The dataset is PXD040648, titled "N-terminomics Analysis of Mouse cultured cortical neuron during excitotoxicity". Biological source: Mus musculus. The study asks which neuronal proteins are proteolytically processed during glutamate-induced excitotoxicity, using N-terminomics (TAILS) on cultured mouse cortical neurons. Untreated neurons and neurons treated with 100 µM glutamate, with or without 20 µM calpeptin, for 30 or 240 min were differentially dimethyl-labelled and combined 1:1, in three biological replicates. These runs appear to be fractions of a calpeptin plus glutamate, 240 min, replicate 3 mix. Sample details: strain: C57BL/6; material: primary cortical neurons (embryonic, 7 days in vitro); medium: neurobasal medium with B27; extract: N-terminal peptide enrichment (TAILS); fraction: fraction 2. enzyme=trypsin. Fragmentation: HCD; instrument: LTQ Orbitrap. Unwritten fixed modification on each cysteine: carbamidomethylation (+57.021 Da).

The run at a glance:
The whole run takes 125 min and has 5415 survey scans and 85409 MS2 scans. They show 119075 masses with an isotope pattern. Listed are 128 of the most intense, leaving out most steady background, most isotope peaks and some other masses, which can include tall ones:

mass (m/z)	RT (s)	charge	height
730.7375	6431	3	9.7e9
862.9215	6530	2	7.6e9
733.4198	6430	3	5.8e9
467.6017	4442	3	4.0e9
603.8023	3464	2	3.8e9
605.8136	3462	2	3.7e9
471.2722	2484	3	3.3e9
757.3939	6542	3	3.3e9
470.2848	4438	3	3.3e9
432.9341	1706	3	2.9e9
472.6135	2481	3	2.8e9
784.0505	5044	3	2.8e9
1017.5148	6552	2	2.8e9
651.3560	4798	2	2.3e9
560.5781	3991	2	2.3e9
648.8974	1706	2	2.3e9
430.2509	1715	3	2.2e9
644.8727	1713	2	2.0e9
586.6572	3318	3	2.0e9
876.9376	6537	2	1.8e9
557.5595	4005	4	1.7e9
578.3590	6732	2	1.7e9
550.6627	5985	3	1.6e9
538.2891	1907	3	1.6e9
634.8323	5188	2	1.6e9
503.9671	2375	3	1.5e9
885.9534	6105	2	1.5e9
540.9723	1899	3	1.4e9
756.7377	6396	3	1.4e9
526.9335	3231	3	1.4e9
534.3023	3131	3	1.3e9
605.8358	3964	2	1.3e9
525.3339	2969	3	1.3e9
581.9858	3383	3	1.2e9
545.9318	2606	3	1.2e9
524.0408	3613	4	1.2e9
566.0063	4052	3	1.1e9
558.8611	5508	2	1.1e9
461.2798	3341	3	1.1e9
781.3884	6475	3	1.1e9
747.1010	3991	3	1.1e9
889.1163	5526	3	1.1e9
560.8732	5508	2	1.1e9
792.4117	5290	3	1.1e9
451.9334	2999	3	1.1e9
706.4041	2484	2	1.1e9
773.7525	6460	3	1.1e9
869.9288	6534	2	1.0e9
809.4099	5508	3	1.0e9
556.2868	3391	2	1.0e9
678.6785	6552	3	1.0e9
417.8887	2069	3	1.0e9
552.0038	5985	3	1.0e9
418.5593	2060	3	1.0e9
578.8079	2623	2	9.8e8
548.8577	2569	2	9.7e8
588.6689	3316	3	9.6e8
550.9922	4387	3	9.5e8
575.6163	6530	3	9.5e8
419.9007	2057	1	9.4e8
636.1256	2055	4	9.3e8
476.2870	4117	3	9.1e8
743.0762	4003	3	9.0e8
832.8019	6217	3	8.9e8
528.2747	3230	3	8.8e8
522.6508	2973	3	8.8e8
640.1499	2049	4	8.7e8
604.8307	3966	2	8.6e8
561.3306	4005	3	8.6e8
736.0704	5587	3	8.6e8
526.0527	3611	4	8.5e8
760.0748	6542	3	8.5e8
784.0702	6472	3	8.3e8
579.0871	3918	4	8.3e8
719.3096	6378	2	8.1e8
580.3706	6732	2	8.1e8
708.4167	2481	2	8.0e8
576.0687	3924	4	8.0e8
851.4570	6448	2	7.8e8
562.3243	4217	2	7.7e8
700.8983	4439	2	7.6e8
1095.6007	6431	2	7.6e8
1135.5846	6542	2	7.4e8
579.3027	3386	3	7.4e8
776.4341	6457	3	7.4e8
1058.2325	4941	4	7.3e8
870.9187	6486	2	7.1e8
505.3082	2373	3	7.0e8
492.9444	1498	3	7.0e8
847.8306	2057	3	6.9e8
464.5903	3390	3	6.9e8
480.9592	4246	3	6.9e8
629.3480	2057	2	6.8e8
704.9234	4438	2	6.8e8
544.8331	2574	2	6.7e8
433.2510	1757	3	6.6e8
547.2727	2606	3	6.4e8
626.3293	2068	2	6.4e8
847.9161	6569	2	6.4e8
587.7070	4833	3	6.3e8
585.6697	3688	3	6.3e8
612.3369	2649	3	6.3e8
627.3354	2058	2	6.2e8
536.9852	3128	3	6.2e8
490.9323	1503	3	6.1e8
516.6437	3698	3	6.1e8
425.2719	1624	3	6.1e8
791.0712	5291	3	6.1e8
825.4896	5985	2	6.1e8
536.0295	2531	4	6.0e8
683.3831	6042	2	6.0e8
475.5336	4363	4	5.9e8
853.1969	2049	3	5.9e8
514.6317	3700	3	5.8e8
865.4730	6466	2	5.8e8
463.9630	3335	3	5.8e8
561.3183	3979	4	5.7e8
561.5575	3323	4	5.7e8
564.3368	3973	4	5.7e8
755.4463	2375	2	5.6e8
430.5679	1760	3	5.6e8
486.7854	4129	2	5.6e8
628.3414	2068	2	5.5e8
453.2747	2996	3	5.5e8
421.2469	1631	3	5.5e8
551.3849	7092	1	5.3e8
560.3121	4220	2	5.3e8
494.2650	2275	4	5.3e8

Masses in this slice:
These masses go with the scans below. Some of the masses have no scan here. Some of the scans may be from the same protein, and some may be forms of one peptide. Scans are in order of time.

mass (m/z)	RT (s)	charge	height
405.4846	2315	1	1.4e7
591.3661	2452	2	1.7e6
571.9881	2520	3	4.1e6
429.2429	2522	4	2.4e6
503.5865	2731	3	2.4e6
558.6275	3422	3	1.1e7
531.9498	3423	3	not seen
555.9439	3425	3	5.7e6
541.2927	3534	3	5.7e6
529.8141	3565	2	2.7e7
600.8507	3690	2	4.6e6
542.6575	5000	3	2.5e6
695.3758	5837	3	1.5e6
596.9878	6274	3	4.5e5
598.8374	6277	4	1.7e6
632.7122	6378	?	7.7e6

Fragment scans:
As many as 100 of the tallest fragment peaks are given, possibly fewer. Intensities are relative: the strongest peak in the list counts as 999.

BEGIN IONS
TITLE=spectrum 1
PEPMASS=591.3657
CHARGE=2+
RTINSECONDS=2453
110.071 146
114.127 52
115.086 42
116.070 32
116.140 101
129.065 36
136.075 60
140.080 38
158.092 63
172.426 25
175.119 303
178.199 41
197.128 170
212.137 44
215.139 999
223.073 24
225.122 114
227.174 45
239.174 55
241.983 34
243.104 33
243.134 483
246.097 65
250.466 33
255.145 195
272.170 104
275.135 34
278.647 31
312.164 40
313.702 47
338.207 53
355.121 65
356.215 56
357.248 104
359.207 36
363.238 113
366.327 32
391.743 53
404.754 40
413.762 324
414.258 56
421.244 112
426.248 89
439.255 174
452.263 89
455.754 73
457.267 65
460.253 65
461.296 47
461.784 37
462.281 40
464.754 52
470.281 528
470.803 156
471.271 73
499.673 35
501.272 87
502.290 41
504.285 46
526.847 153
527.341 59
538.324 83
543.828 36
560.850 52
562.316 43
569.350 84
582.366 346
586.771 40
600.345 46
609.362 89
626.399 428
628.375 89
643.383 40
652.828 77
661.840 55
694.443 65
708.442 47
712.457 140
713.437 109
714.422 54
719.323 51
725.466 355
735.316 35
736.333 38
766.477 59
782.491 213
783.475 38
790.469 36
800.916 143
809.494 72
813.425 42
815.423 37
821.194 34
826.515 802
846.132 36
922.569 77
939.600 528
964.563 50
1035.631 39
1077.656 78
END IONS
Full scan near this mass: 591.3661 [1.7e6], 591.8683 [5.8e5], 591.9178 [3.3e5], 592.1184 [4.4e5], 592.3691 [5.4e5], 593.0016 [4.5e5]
Peptide call: EIITVK(+28.03)PTPR
Est. probability: 90%
Alternatives: none in contention
Peak labels: 215.139 a2, 826.515 y7, 939.600 y8, 243.134 b2, 626.399 y5, 725.466 y6, 582.366 p-H2O 2+, 413.762 y7 2+, 175.119 y1, 255.145 y2-NH3, 439.255 b4-H2O, 526.847 y9 2+, 712.457 b6, 225.122 b2-H2O, 363.238 y6 2+, 272.170 y2, 357.248 internal-TVK(+28.03), 452.263 y4-H2O, 609.362 y5-NH3, 538.324 b5-H2O, 922.569 y8-NH3, 809.494 y7-NH3, 457.267 b4, 694.443 b6-H2O, 158.092 y1-NH3, 356.215 b3, 338.207 b3-H2O, 461.296 y8-H2O 2+, 313.702 y5 2+, 708.442 y6-NH3, 227.174 internal-II, 462.281 y8-NH3 2+ isotope, 404.754 y7-H2O 2+, 461.784 y8-NH3 2+

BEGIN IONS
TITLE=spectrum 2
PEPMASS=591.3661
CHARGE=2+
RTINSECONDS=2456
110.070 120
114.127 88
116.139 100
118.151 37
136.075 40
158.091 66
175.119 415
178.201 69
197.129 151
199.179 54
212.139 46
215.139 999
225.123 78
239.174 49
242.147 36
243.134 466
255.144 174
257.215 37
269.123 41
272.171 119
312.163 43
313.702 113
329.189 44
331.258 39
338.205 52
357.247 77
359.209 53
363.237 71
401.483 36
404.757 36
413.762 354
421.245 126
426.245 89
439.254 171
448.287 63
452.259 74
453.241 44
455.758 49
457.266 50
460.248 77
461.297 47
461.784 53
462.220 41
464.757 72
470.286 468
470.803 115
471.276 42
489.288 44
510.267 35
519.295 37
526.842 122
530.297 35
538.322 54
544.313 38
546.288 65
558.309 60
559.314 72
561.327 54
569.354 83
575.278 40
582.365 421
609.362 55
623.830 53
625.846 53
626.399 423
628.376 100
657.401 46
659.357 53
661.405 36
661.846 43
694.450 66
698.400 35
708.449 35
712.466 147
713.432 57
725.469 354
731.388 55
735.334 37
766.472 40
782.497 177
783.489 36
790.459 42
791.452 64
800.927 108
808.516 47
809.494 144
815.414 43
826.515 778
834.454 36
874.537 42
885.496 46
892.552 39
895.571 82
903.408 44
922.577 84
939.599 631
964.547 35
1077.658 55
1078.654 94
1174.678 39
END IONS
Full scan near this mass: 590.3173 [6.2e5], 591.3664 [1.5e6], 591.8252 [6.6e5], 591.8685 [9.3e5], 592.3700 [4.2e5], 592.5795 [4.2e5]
The same precursor as scan 1 and at about the same time. Shared peaks include that scan's y5, y5 2+, y6, y6 2+, y7, y7 2+, y8 and y9 2+.
Peptide call: EIITVK(+28.03)PTPR
Est. probability: 90%
Alternatives: none in contention
Peak labels: 215.139 a2, 826.515 y7, 939.599 y8, 243.134 b2, 626.399 y5, 582.365 p-H2O 2+, 175.119 y1, 725.469 y6, 413.762 y7 2+, 255.144 y2-NH3, 439.254 b4-H2O, 712.466 b6, 809.494 y7-NH3, 526.842 y9 2+, 272.171 y2, 313.702 y5 2+, 922.577 y8-NH3, 225.123 b2-H2O, 357.247 internal-TVK(+28.03), 452.259 y4-H2O, 363.237 y6 2+, 694.450 b6-H2O, 158.091 y1-NH3, 538.322 b5-H2O, 338.205 b3-H2O, 457.266 b4, 461.297 y8-H2O 2+, 453.241 y4-NH3, 892.552 b8-H2O, 404.757 y7-H2O 2+

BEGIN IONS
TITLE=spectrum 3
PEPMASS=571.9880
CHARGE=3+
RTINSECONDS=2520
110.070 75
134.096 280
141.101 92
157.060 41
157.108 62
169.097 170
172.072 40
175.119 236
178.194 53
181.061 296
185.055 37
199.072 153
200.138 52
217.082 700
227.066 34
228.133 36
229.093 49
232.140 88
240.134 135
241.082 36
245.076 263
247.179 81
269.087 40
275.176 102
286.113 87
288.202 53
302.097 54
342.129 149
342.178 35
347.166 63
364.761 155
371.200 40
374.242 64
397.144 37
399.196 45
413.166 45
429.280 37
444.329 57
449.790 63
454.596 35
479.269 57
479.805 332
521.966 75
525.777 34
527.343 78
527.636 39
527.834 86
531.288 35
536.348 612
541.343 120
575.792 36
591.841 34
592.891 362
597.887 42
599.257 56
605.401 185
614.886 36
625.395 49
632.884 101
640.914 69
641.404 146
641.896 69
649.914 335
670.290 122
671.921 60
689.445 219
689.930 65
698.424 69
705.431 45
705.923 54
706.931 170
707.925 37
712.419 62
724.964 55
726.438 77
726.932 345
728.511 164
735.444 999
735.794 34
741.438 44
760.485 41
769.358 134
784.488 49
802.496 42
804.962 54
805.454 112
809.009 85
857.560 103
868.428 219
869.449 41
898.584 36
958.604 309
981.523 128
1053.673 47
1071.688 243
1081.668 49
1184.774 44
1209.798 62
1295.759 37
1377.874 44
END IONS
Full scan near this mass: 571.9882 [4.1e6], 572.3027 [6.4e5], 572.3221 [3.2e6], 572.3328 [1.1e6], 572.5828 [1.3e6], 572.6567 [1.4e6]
Peptide call: DEGNNLLTEK(+28.03)QK(+28.03)LR
Est. probability: 90%
Alternatives: none in contention
Peak labels: 735.444 y12 2+, 217.082 a2, 536.348 y8 2+, 592.891 y9 2+, 726.932 y12-NH3 2+, 649.914 y10 2+, 479.805 y7 2+, 958.604 y7, 245.076 b2, 1071.688 y8, 175.119 y1, 706.931 y11 2+, 728.511 y5, 364.761 y5 2+, 641.404 y10-NH3 2+, 857.560 y6, 286.113 internal-GNN, 527.834 y8-NH3 2+, 527.343 y8-H2O 2+, 726.438 y12-H2O 2+, 698.424 y11-NH3 2+, 157.108 y1-H2O, 444.329 y3, 302.097 b3, 288.202 y2, 200.138 internal-NL-CO, 229.093 internal-NN, 1053.673 y8-H2O, 399.196 internal-GNNL, 1184.774 y9, 172.072 internal-GN, 429.280 y6 2+, 228.133 internal-NL, 342.178 internal-NNL, 227.066 b2-H2O

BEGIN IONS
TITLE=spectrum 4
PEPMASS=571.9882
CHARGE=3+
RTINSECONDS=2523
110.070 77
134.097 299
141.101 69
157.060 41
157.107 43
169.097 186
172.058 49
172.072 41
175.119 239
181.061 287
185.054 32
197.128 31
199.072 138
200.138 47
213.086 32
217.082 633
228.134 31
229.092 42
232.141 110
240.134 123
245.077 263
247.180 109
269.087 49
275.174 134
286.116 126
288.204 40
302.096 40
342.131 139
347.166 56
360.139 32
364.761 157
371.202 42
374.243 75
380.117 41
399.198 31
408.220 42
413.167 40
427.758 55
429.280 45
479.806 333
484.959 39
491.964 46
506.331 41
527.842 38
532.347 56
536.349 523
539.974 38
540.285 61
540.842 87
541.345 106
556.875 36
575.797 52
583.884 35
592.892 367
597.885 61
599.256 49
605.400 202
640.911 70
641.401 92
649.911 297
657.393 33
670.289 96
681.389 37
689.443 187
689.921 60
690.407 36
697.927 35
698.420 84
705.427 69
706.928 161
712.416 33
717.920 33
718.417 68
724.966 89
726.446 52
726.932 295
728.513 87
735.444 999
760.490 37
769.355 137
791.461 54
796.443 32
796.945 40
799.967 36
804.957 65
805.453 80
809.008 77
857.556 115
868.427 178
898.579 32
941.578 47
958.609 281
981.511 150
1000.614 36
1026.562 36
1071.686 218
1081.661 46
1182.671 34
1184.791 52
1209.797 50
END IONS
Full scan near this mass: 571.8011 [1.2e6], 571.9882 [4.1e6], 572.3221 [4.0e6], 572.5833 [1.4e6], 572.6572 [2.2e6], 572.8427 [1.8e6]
The same precursor as scan 3 and at about the same time. Recurring here: that scan's y7, y7 2+, y8, y8 2+, y9 2+, y10 2+, y11 2+ and y12 2+.
Peptide call: DEGNNLLTEK(+28.03)QK(+28.03)LR
Est. probability: 90%
Alternatives: none in contention
Peak labels: 735.444 y12 2+, 217.082 a2, 536.349 y8 2+, 592.892 y9 2+, 479.806 y7 2+, 649.911 y10 2+, 726.932 y12-NH3 2+, 958.609 y7, 245.077 b2, 175.119 y1, 1071.686 y8, 706.928 y11 2+, 364.761 y5 2+, 286.116 internal-GNN, 857.556 y6, 641.401 y10-NH3 2+, 728.513 y5, 698.420 y11-NH3 2+, 640.911 y10-H2O 2+, 791.461 y13-NH3 2+, 726.446 y12-H2O 2+, 941.578 y7-NH3, 200.138 internal-NL-CO, 429.280 y6 2+, 157.107 y1-H2O, 229.092 internal-NN, 172.072 internal-GN, 288.204 y2, 302.096 b3, 527.842 y8-NH3 2+, 799.967 y13 2+, 697.927 y11-H2O 2+, 583.884 y9-H2O 2+, 228.134 internal-NL, 399.198 internal-GNNL

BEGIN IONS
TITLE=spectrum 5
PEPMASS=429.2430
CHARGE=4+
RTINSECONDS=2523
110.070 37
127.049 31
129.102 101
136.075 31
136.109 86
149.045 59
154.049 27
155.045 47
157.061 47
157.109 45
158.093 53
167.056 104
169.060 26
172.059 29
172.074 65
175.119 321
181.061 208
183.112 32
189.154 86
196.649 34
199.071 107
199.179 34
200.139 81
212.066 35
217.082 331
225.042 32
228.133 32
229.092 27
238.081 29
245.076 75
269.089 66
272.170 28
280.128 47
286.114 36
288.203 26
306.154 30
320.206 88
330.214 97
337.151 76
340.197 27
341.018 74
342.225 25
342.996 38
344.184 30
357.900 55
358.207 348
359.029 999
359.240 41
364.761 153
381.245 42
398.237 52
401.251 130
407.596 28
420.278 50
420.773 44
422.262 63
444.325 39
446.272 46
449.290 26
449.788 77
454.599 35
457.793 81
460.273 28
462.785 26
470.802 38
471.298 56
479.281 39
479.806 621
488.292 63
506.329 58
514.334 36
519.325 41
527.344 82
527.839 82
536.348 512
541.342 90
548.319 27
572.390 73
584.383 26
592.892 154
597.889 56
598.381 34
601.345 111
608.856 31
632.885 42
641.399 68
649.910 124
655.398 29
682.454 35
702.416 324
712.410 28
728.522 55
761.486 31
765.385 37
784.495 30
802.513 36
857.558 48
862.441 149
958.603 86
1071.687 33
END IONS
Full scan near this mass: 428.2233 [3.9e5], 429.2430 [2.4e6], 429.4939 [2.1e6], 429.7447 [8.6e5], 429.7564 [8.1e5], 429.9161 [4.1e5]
The same neutral mass as scan 4, in a different charge state and at about the same time. Recurring here: that scan's y5 2+, y6, y7, y7 2+, y8, y8 2+, y9 2+ and y10 2+.
Peptide call: DEGNNLLTEK(+28.03)QK(+28.03)LR
Est. probability: 90%
Alternatives: none in contention
Peak labels: 479.806 y7 2+, 536.348 y8 2+, 217.082 a2, 175.119 y1, 592.892 y9 2+, 364.761 y5 2+, 649.910 y10 2+, 320.206 y7 3+, 958.603 y7, 527.839 y8-NH3 2+, 527.344 y8-H2O 2+, 245.076 b2, 572.390 y4, 641.399 y10-NH3 2+, 471.298 y7-NH3 2+, 357.900 y8 3+, 158.093 y1-NH3, 420.278 y6-H2O 2+, 857.558 y6, 157.109 y1-H2O, 420.773 y6-NH3 2+, 444.325 y3, 470.802 y7-H2O 2+, 286.114 internal-GNN, 1071.687 y8, 344.184 internal-LTE, 288.203 y2

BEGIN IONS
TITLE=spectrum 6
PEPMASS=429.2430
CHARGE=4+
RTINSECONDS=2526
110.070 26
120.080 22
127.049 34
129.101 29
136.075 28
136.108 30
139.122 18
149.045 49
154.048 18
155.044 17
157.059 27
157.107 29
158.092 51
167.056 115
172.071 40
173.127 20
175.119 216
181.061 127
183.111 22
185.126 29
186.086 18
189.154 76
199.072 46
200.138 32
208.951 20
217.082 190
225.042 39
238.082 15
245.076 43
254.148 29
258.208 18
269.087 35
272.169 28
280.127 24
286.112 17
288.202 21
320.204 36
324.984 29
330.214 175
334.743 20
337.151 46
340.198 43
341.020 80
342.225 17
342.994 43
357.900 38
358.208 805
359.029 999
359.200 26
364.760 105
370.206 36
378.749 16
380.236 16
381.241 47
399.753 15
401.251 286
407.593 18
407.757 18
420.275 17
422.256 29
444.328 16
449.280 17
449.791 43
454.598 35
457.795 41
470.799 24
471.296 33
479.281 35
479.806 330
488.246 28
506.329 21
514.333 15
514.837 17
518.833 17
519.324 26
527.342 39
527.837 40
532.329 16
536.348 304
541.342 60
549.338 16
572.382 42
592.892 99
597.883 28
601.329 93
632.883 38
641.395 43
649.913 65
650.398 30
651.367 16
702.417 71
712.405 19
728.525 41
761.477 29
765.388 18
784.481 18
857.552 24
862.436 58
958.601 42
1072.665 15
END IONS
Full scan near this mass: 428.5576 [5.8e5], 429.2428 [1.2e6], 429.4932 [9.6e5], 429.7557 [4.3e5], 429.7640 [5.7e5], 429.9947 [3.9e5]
Same precursor as scan 5 and at about the same time. The peaks in common include that scan's y6, y7, y7 2+, y7 3+, y8 2+, y8 3+, y9 2+ and y10 2+.
Peptide call: DEGNNLLTEK(+28.03)QK(+28.03)LR
Est. probability: 90%
Alternatives: none in contention
Peak labels: 479.806 y7 2+, 536.348 y8 2+, 175.119 y1, 217.082 a2, 364.760 y5 2+, 592.892 y9 2+, 649.913 y10 2+, 158.092 y1-NH3, 245.076 b2, 641.395 y10-NH3 2+, 958.601 y7, 572.382 y4, 527.837 y8-NH3 2+, 527.342 y8-H2O 2+, 357.900 y8 3+, 320.204 y7 3+, 471.296 y7-NH3 2+, 157.107 y1-H2O, 470.799 y7-H2O 2+, 857.552 y6, 288.202 y2, 420.275 y6-H2O 2+, 286.112 internal-GNN, 444.328 y3

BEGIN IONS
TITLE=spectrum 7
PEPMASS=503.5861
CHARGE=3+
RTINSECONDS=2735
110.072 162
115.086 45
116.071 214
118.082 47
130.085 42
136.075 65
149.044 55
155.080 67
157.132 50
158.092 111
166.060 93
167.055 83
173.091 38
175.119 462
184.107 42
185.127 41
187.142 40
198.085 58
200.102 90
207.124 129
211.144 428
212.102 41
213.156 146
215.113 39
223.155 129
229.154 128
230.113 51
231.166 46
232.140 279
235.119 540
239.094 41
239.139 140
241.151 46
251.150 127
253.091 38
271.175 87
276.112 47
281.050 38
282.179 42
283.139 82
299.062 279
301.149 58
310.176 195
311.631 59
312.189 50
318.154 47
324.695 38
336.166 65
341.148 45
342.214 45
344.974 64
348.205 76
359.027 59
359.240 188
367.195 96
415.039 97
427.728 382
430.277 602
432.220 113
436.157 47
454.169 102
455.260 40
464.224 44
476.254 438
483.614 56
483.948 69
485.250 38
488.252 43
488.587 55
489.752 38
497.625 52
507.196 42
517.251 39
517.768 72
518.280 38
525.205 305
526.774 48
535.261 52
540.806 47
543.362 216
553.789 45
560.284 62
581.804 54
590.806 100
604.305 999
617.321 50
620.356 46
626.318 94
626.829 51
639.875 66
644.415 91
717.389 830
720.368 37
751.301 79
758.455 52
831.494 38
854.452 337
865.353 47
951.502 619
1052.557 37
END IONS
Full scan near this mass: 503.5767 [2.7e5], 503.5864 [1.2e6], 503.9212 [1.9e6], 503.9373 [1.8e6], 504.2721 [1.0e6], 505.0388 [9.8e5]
Peptide call: GGSHDAPENTLAAIR
Est. probability: 99%
Alternatives: none in contention
Peak labels: 430.277 y4, 175.119 y1, 525.205 b6, 543.362 y5, 359.240 y3, 110.072 imm. H, 158.092 y1-NH3, 454.169 b5, 626.318 internal-PENTLA, 644.415 y6, 271.175 y2-NH3, 751.301 b8, 311.631 b7 2+, 758.455 y7, 865.353 b9, 436.157 b5-H2O, 342.214 y3-NH3, 341.148 internal-PEN, 507.196 b6-H2O

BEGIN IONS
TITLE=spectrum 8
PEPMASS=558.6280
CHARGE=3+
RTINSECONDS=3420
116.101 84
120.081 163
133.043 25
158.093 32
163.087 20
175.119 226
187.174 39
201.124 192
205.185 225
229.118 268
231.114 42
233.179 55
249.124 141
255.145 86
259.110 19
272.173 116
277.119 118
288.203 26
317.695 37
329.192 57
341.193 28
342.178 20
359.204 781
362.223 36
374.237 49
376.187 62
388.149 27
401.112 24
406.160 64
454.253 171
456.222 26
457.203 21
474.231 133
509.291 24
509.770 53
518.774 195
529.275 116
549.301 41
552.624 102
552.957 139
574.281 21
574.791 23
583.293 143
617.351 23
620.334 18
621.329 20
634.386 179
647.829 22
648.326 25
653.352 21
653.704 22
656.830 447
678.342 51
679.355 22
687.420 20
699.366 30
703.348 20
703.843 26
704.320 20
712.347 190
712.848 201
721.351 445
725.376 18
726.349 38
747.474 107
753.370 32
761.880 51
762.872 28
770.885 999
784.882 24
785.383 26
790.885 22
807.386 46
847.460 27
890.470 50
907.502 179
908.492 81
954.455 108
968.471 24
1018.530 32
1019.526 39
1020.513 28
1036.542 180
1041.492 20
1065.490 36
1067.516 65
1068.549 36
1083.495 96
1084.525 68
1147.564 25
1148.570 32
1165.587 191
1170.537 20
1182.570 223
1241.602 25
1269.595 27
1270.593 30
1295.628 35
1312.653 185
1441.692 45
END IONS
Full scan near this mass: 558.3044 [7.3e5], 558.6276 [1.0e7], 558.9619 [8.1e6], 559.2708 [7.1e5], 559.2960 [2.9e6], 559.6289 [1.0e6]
Peptide call: (+32.06)-TVEFEECIK(+32.06)DSPR
Est. probability: 90%
Alternatives: none in contention
Peak labels: 770.885 y12 2+, 359.204 y3, 656.830 y10 2+, 721.351 y11 2+, 229.118 internal-VE, 175.119 y1, 205.185 a2, 712.848 y11-H2O 2+ isotope, 518.774 y8 2+, 201.124 internal-VE-CO, 1165.587 y9, 712.347 y11-H2O 2+, 1312.653 y10, 1036.542 y8, 907.502 y7, 634.386 y5, 454.253 y7 2+, 120.081 imm. F, 583.293 y9 2+, 249.124 internal-EF-CO, 552.957 p-NH3 3+, 474.231 y4, 277.119 internal-EF, 272.173 y2, 747.474 y6, 552.624 p-H2O 3+, 255.145 y2-NH3, 406.160 internal-EFE, 376.187 internal-VEF, 233.179 b2, 509.770 y8-H2O 2+, 761.880 y12-H2O 2+, 890.470 y7-NH3, 374.237 y6 2+, 1441.692 y11, 549.301 internal-CIK(+32.06)D, 1019.526 y8-H2O isotope, 317.695 y5 2+, 362.223 b3, 1295.628 y10-NH3, 158.093 y1-NH3, 1018.530 y8-H2O, 1148.570 y9-H2O isotope, 341.193 y3-H2O, 388.149 internal-EFE-H2O, 456.222 y4-H2O, 648.326 y10-H2O 2+ isotope, 133.043 imm. C(cam), 1147.564 y9-H2O, 509.291 b4, 617.351 y5-NH3, 647.829 y10-H2O 2+, 457.203 y4-NH3, 342.178 y3-NH3, 259.110 internal-EF-H2O

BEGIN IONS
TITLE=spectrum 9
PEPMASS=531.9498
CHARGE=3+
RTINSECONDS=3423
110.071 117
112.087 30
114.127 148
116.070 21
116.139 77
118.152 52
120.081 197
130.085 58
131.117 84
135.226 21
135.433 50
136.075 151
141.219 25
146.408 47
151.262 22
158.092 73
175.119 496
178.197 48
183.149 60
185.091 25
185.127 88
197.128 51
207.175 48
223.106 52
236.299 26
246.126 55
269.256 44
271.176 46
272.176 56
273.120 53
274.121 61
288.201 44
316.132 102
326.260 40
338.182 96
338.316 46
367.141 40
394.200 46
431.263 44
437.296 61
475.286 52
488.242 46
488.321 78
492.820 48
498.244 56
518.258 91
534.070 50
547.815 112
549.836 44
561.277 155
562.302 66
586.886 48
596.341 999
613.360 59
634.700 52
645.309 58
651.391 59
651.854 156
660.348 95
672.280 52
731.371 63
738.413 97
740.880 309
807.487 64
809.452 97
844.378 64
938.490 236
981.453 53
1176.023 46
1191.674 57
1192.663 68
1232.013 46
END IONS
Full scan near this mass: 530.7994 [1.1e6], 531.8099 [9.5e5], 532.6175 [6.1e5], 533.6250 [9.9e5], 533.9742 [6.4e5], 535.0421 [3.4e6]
Peptide call: LCEPK(+28.03)EASYSLIR
Est. probability: 90%
Alternatives: none in contention
Peak labels: 596.341 y10 2+, 175.119 y1, 740.880 y12 2+, 938.490 y8, 651.854 y11-H2O 2+, 136.075 imm. Y, 547.815 y9 2+, 738.413 y6, 809.452 y7, 488.321 y4, 158.092 y1-NH3, 274.121 b2, 651.391 y5, 645.309 b11-NH3 2+, 1191.674 y10, 246.126 a2, 271.176 y2-NH3, 288.201 y2, 112.087 imm. R-NH3

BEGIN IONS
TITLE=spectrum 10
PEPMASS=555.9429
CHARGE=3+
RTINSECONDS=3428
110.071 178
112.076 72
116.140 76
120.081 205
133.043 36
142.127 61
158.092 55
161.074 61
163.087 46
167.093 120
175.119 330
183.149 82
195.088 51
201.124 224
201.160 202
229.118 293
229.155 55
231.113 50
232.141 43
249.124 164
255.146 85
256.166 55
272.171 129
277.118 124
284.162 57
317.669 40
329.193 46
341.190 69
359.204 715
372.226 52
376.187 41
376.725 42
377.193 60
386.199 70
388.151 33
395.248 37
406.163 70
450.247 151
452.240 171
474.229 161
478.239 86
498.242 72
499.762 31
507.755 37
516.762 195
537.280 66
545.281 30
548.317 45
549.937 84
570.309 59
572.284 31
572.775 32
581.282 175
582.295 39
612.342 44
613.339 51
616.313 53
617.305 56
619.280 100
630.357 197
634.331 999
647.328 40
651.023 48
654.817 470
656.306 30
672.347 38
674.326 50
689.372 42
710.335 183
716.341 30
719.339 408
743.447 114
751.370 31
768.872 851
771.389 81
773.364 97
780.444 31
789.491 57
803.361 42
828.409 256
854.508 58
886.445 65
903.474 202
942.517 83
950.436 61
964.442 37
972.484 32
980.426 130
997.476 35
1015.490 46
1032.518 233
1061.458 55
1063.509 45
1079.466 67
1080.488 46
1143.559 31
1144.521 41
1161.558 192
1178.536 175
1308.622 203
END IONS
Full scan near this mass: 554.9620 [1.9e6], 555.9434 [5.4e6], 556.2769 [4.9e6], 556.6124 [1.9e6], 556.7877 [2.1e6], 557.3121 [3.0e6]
Against scan 8, this peptide measures about 8.06 Da lighter. Shared peaks include that scan's y1, y2, y3 and y4.
Peptide call: (+28.03)-TVEFEECIK(+28.03)DSPR
Est. probability: 90%
Alternatives: none in contention
Peak labels: 768.872 y12 2+, 359.204 y3, 654.817 y10 2+, 719.339 y11 2+, 175.119 y1, 229.118 internal-VE, 1032.518 y8, 201.124 internal-VE-CO, 120.081 imm. F, 1308.622 y10, 903.474 y7, 201.160 a2, 630.357 y5, 516.762 y8 2+, 1161.558 y9, 710.335 y11-H2O 2+, 581.282 y9 2+, 452.240 y7 2+, 249.124 internal-EF-CO, 474.229 y4, 272.171 y2, 277.118 internal-EF, 743.447 y6, 255.146 y2-NH3, 549.937 p-H2O 3+, 406.163 internal-EFE, 341.190 y3-H2O, 886.445 y7-NH3, 229.155 b2, 158.092 y1-NH3, 372.226 y6 2+, 1015.490 y8-NH3, 612.342 y5-H2O, 376.187 internal-VEF, 507.755 y8-H2O 2+, 133.043 imm. C(cam), 388.151 internal-EFE-H2O, 572.775 y9-NH3 2+

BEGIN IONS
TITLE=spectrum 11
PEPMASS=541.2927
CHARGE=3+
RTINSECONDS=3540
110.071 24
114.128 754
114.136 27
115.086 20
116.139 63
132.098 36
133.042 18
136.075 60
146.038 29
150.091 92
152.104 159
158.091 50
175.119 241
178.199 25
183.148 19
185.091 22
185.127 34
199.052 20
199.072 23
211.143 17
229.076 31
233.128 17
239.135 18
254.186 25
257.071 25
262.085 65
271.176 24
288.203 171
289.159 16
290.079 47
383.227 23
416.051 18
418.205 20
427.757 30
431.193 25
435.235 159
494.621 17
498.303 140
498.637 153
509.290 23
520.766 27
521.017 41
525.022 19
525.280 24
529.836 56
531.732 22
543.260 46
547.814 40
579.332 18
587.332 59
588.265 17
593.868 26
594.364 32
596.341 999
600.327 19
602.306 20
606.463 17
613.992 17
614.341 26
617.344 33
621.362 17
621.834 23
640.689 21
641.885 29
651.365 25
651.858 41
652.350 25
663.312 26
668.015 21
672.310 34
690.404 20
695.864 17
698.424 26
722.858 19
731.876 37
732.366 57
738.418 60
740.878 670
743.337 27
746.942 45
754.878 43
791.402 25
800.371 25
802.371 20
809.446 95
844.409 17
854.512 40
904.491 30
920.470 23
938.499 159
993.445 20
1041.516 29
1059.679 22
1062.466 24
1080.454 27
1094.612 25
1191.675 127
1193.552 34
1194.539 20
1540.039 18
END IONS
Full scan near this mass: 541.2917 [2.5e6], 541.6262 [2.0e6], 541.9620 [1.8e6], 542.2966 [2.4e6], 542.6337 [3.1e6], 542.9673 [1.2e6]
Relative to scan 9, this peptide measures about 28.03 Da heavier. Shared peaks include that scan's y2, y6, y7, y8, y9 2+, y10, y10 2+ and y12 2+.
Peptide call: (+28.03)-LCEPK(+28.03)EASYSLIR
Est. probability: 90%
Alternatives: none in contention
Peak labels: 596.341 y10 2+, 114.128 a1, 740.878 y12 2+, 175.119 y1, 288.203 y2, 938.499 y8, 1191.675 y10, 809.446 y7, 262.085 internal-CE-CO, 738.418 y6, 136.075 imm. Y, 587.332 y10-H2O 2+, 732.366 y12-NH3 2+, 158.091 y1-NH3, 290.079 internal-CE, 543.260 internal-CEPK(+28.03), 651.858 y11-H2O 2+, 547.814 y9 2+, 731.876 y12-H2O 2+, 431.193 b3, 1094.612 y9, 652.350 y11-NH3 2+, 254.186 internal-PK(+28.03), 271.176 y2-NH3, 383.227 internal-EPK(+28.03), 133.042 imm. C(cam)

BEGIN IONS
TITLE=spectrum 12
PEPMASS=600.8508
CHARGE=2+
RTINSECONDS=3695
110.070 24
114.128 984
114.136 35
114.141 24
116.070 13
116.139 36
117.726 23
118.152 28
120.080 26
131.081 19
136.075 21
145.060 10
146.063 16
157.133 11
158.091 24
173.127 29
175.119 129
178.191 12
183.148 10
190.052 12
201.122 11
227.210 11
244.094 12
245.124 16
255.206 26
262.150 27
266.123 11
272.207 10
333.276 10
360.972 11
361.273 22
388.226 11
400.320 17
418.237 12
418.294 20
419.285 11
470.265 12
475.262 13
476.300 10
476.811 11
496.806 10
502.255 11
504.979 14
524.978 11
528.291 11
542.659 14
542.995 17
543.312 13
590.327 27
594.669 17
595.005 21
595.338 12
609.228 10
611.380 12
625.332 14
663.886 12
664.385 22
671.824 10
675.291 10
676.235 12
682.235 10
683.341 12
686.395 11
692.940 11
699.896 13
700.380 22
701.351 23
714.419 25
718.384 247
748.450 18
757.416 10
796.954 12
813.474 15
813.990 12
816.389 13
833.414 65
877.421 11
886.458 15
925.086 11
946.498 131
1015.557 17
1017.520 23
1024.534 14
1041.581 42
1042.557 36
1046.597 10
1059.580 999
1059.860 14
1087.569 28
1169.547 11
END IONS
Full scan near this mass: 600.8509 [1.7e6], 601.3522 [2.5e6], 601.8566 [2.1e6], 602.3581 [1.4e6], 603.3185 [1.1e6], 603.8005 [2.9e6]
Peptide call: (+28.03)-ILLDQATGVSR
Est. probability: 90%
Alternatives: none in contention
Peak labels: 1059.580 y10, 114.128 a1, 718.384 y7, 946.498 y9, 175.119 y1, 833.414 y8, 1041.581 y10-H2O, 1042.557 y10-NH3, 262.150 y2, 590.327 y6, 255.206 b2, 158.091 y1-NH3, 701.351 y7-NH3, 700.380 y7-H2O, 245.124 y2-NH3, 816.389 y8-NH3, 470.265 internal-LLDQ, 418.237 y4, 611.380 b5, 244.094 internal-DQ, 227.210 a2

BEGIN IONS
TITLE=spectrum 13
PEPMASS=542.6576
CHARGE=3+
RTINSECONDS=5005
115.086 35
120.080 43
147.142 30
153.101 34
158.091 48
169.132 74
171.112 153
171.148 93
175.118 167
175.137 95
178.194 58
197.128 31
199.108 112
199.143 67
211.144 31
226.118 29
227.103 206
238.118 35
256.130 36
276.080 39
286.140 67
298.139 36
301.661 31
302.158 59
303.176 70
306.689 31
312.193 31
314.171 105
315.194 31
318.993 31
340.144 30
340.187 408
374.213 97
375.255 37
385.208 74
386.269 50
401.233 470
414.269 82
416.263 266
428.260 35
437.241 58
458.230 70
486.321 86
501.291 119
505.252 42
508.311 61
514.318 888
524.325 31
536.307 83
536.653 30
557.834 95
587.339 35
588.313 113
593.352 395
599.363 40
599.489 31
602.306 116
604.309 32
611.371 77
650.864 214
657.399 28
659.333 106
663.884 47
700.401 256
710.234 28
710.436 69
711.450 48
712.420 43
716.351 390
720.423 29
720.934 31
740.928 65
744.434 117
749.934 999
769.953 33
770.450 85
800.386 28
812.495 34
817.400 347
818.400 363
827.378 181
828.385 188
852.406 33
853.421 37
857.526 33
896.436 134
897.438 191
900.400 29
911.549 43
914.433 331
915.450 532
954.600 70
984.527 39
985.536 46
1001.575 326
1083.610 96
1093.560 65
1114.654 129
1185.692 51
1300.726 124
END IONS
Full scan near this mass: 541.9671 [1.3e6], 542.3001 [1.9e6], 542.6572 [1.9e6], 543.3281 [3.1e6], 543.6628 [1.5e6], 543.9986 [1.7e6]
Peptide call: (+28.03)-VVVDALSGLK(+28.03)GDLAGR
Est. probability: 90%
Alternatives: none in contention
Peak labels: 749.934 y15 2+, 593.352 y12 2+, 1001.575 y10, 416.263 y4, 700.401 y14 2+, 650.864 y13 2+, 175.118 y1, 1114.654 y11, 1300.726 y13, 501.291 y10 2+, 744.434 y7, 588.313 y6, 314.171 internal-VVD, 557.834 y11 2+, 414.269 internal-SGLK(+28.03), 385.208 internal-VVDA, 303.176 y3, 286.140 y6-NH3 2+, 740.928 y15-H2O 2+, 1185.692 y12, 158.091 y1-NH3, 712.420 b7, 857.526 y8, 536.653 p-H2O 3+

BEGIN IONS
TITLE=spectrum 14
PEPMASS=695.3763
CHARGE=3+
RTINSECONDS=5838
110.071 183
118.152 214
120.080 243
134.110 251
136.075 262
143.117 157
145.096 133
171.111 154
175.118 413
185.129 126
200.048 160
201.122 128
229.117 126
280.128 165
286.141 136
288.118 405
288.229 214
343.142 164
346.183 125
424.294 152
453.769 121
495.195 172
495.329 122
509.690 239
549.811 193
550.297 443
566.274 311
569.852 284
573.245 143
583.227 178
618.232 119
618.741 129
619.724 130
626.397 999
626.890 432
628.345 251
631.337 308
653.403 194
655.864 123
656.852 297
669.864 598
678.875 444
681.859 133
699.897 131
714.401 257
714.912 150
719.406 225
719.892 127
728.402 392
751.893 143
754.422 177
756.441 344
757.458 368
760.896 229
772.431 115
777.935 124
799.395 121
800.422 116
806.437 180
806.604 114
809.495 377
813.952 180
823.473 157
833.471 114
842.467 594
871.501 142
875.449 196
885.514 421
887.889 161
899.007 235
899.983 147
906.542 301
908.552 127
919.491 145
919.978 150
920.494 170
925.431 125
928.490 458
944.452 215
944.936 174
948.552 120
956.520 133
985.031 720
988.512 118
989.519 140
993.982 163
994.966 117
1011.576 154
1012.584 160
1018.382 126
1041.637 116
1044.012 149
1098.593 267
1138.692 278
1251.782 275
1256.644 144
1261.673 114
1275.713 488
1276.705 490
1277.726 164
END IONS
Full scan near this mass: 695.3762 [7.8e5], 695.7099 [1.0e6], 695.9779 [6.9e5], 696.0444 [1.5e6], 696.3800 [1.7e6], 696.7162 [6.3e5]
Peptide call: (+28.03)-SGDLGDMEPLK(+28.03)GAPLMQK(+28.03)I
Est. probability: 90%
Alternatives: none in contention
Peak labels: 626.397 y11 2+, 985.031 y18 2+, 842.467 y15 2+, 885.514 y8, 288.118 b3, 757.458 y6, 756.441 y13 2+, 1251.782 y11, 899.007 y16 2+, 760.896 b15-NH3 2+, 288.229 y2, 813.952 y14 2+, 424.294 internal-PLK(+28.03)G, 1256.644 b12, 573.245 b6, 286.141 internal-GDL, 145.096 a2, 956.520 y17 2+, 495.329 internal-PLK(+28.03)GA, 1041.637 y9, 833.471 y15-H2O 2+

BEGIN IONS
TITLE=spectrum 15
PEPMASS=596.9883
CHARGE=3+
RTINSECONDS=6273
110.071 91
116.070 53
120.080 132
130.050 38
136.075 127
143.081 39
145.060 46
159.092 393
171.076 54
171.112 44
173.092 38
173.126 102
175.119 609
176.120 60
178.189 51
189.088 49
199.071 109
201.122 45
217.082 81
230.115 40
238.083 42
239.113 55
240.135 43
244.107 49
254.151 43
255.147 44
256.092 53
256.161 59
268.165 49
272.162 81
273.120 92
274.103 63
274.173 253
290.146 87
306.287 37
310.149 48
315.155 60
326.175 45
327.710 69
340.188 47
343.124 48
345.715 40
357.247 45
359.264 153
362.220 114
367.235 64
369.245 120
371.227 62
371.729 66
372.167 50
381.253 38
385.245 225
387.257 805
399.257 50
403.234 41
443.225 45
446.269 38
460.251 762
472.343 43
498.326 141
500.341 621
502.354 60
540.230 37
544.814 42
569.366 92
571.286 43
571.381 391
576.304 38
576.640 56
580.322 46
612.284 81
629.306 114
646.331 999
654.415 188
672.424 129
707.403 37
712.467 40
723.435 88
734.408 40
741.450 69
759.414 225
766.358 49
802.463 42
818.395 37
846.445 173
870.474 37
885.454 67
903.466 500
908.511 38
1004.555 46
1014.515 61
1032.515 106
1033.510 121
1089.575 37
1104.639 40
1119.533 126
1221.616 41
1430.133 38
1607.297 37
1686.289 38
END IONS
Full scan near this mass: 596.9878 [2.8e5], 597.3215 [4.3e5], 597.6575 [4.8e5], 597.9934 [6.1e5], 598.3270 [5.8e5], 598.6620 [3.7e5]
Peptide call: (+28.03)-AATIIATSEGSLWGLDR
Est. probability: 90%
Alternatives: none in contention
Peak labels: 646.331 y5, 460.251 y4, 175.119 y1, 903.466 y8, 159.092 imm. W, 385.245 b4, 759.414 y6, 846.445 y7, 498.326 b5, 1119.533 y10, 1033.510 y9 isotope, 629.306 y5-NH3, 199.071 internal-SE-H2O, 1032.515 y9, 569.366 b6, 273.120 y2-NH3, 290.146 y2, 217.082 internal-SE, 272.162 b3, 885.454 y8-H2O, 367.235 b4-H2O, 274.103 internal-SEG, 315.155 y5-NH3 2+, 176.120 y1 isotope, 171.076 internal-TS-H2O, 256.092 internal-SEG-H2O, 399.257 internal-ATII, 189.088 internal-TS, 244.107 internal-WG, 145.060 internal-GS, 443.225 y4-NH3, 201.122 internal-SL, 357.247 a4, 171.112 b2, 254.151 b3-H2O, 403.234 y3, 173.092 internal-AT

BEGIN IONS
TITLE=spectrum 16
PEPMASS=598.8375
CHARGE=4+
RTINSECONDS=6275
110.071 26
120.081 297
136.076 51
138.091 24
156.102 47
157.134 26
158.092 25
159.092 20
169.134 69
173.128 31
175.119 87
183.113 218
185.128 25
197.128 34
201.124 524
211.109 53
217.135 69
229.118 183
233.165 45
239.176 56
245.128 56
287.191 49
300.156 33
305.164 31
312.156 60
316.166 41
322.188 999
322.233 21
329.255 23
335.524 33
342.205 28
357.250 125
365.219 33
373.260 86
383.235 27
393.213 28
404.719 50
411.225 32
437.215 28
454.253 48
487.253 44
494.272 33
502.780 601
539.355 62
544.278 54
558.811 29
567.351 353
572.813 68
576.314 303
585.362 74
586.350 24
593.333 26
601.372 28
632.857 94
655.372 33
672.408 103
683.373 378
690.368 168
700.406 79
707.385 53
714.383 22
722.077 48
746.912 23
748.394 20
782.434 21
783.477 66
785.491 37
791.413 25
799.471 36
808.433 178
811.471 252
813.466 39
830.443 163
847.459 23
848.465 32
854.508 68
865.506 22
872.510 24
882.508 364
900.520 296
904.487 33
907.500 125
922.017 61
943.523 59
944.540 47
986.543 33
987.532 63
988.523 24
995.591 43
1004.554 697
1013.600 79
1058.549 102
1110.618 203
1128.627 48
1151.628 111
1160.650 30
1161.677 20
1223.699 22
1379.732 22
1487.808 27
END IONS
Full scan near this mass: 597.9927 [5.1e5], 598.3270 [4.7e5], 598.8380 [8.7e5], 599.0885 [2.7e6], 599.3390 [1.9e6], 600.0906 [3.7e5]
Peptide call: EVTVK(+28.03)PFAIDIFPVTNK(+28.03)DFR
Est. probability: 90%
Alternatives: none in contention
Peak labels: 322.188 y2, 1004.554 y8, 502.780 y8 2+, 201.124 a2, 683.373 internal-PVTNK(+28.03)D, 882.508 b8-H2O, 567.351 b5-H2O, 576.314 y9 2+, 120.081 imm. F, 900.520 b8, 811.471 b7-H2O, 1110.618 b10-H2O, 229.118 b2, 808.433 y6, 690.368 y11 2+, 357.250 internal-TVK(+28.03), 907.500 y7, 1151.628 y9, 632.857 y10 2+, 175.119 y1, 1013.600 b9, 585.362 b5, 217.135 internal-PF-CO, 169.134 internal-PV-CO, 987.532 y8-NH3, 312.156 b3-H2O, 245.128 internal-PF, 544.278 internal-PFAID, 211.109 b2-H2O, 707.385 y5, 404.719 y6 2+, 722.077 y18 3+, 1128.627 b10, 454.253 y7 2+, 487.253 internal-TNK(+28.03)D, 995.591 b9-H2O, 316.166 internal-PFA, 197.128 internal-PV, 494.272 y8-NH3 2+, 986.543 y8-H2O, 300.156 internal-AID, 335.524 y8 3+, 655.372 y16 3+, 904.487 y15 2+, 411.225 b4-H2O, 305.164 y2-NH3, 342.205 internal-IDI, 437.215 y3, 157.134 internal-AI-CO, 185.128 internal-AI, 158.092 y1-NH3, 791.413 y6-NH3, 746.912 y12 2+, 847.459 y14-NH3 2+, 1379.732 y11, 1223.699 b11-H2O, 782.434 y13 2+

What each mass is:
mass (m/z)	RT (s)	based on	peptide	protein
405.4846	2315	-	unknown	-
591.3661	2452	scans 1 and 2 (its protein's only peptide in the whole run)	EIITVK(+28.03)PTPR	Map9 (rests on one peptide)
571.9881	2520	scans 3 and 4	DEGNNLLTEK(+28.03)QK(+28.03)LR	Sparc
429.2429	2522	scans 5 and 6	DEGNNLLTEK(+28.03)QK(+28.03)LR	Sparc
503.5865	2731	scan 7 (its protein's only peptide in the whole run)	GGSHDAPENTLAAIR	Gde1 (rests on one peptide)
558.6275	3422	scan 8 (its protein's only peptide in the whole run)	(+32.06)-TVEFEECIK(+32.06)DSPR	Acap3 (rests on one peptide)
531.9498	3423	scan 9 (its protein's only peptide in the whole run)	LCEPK(+28.03)EASYSLIR	Hp1bp3 (rests on one peptide)
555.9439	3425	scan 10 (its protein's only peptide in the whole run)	(+28.03)-TVEFEECIK(+28.03)DSPR	Acap3 (rests on one peptide)
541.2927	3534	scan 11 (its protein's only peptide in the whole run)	(+28.03)-LCEPK(+28.03)EASYSLIR	Hp1bp3 (rests on one peptide)
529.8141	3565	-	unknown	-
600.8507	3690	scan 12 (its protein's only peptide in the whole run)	(+28.03)-ILLDQATGVSR	Elavl3 (rests on one peptide)
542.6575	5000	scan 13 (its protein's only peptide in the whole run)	(+28.03)-VVVDALSGLK(+28.03)GDLAGR	Ckmt1 (rests on one peptide)
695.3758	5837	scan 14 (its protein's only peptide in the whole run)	(+28.03)-SGDLGDMEPLK(+28.03)GAPLMQK(+28.03)I	Ctnnd1 (rests on one peptide)
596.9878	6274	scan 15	(+28.03)-AATIIATSEGSLWGLDR	Prkar2a
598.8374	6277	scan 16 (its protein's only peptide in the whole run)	EVTVK(+28.03)PFAIDIFPVTNK(+28.03)DFR	Sumf2 (rests on one peptide)
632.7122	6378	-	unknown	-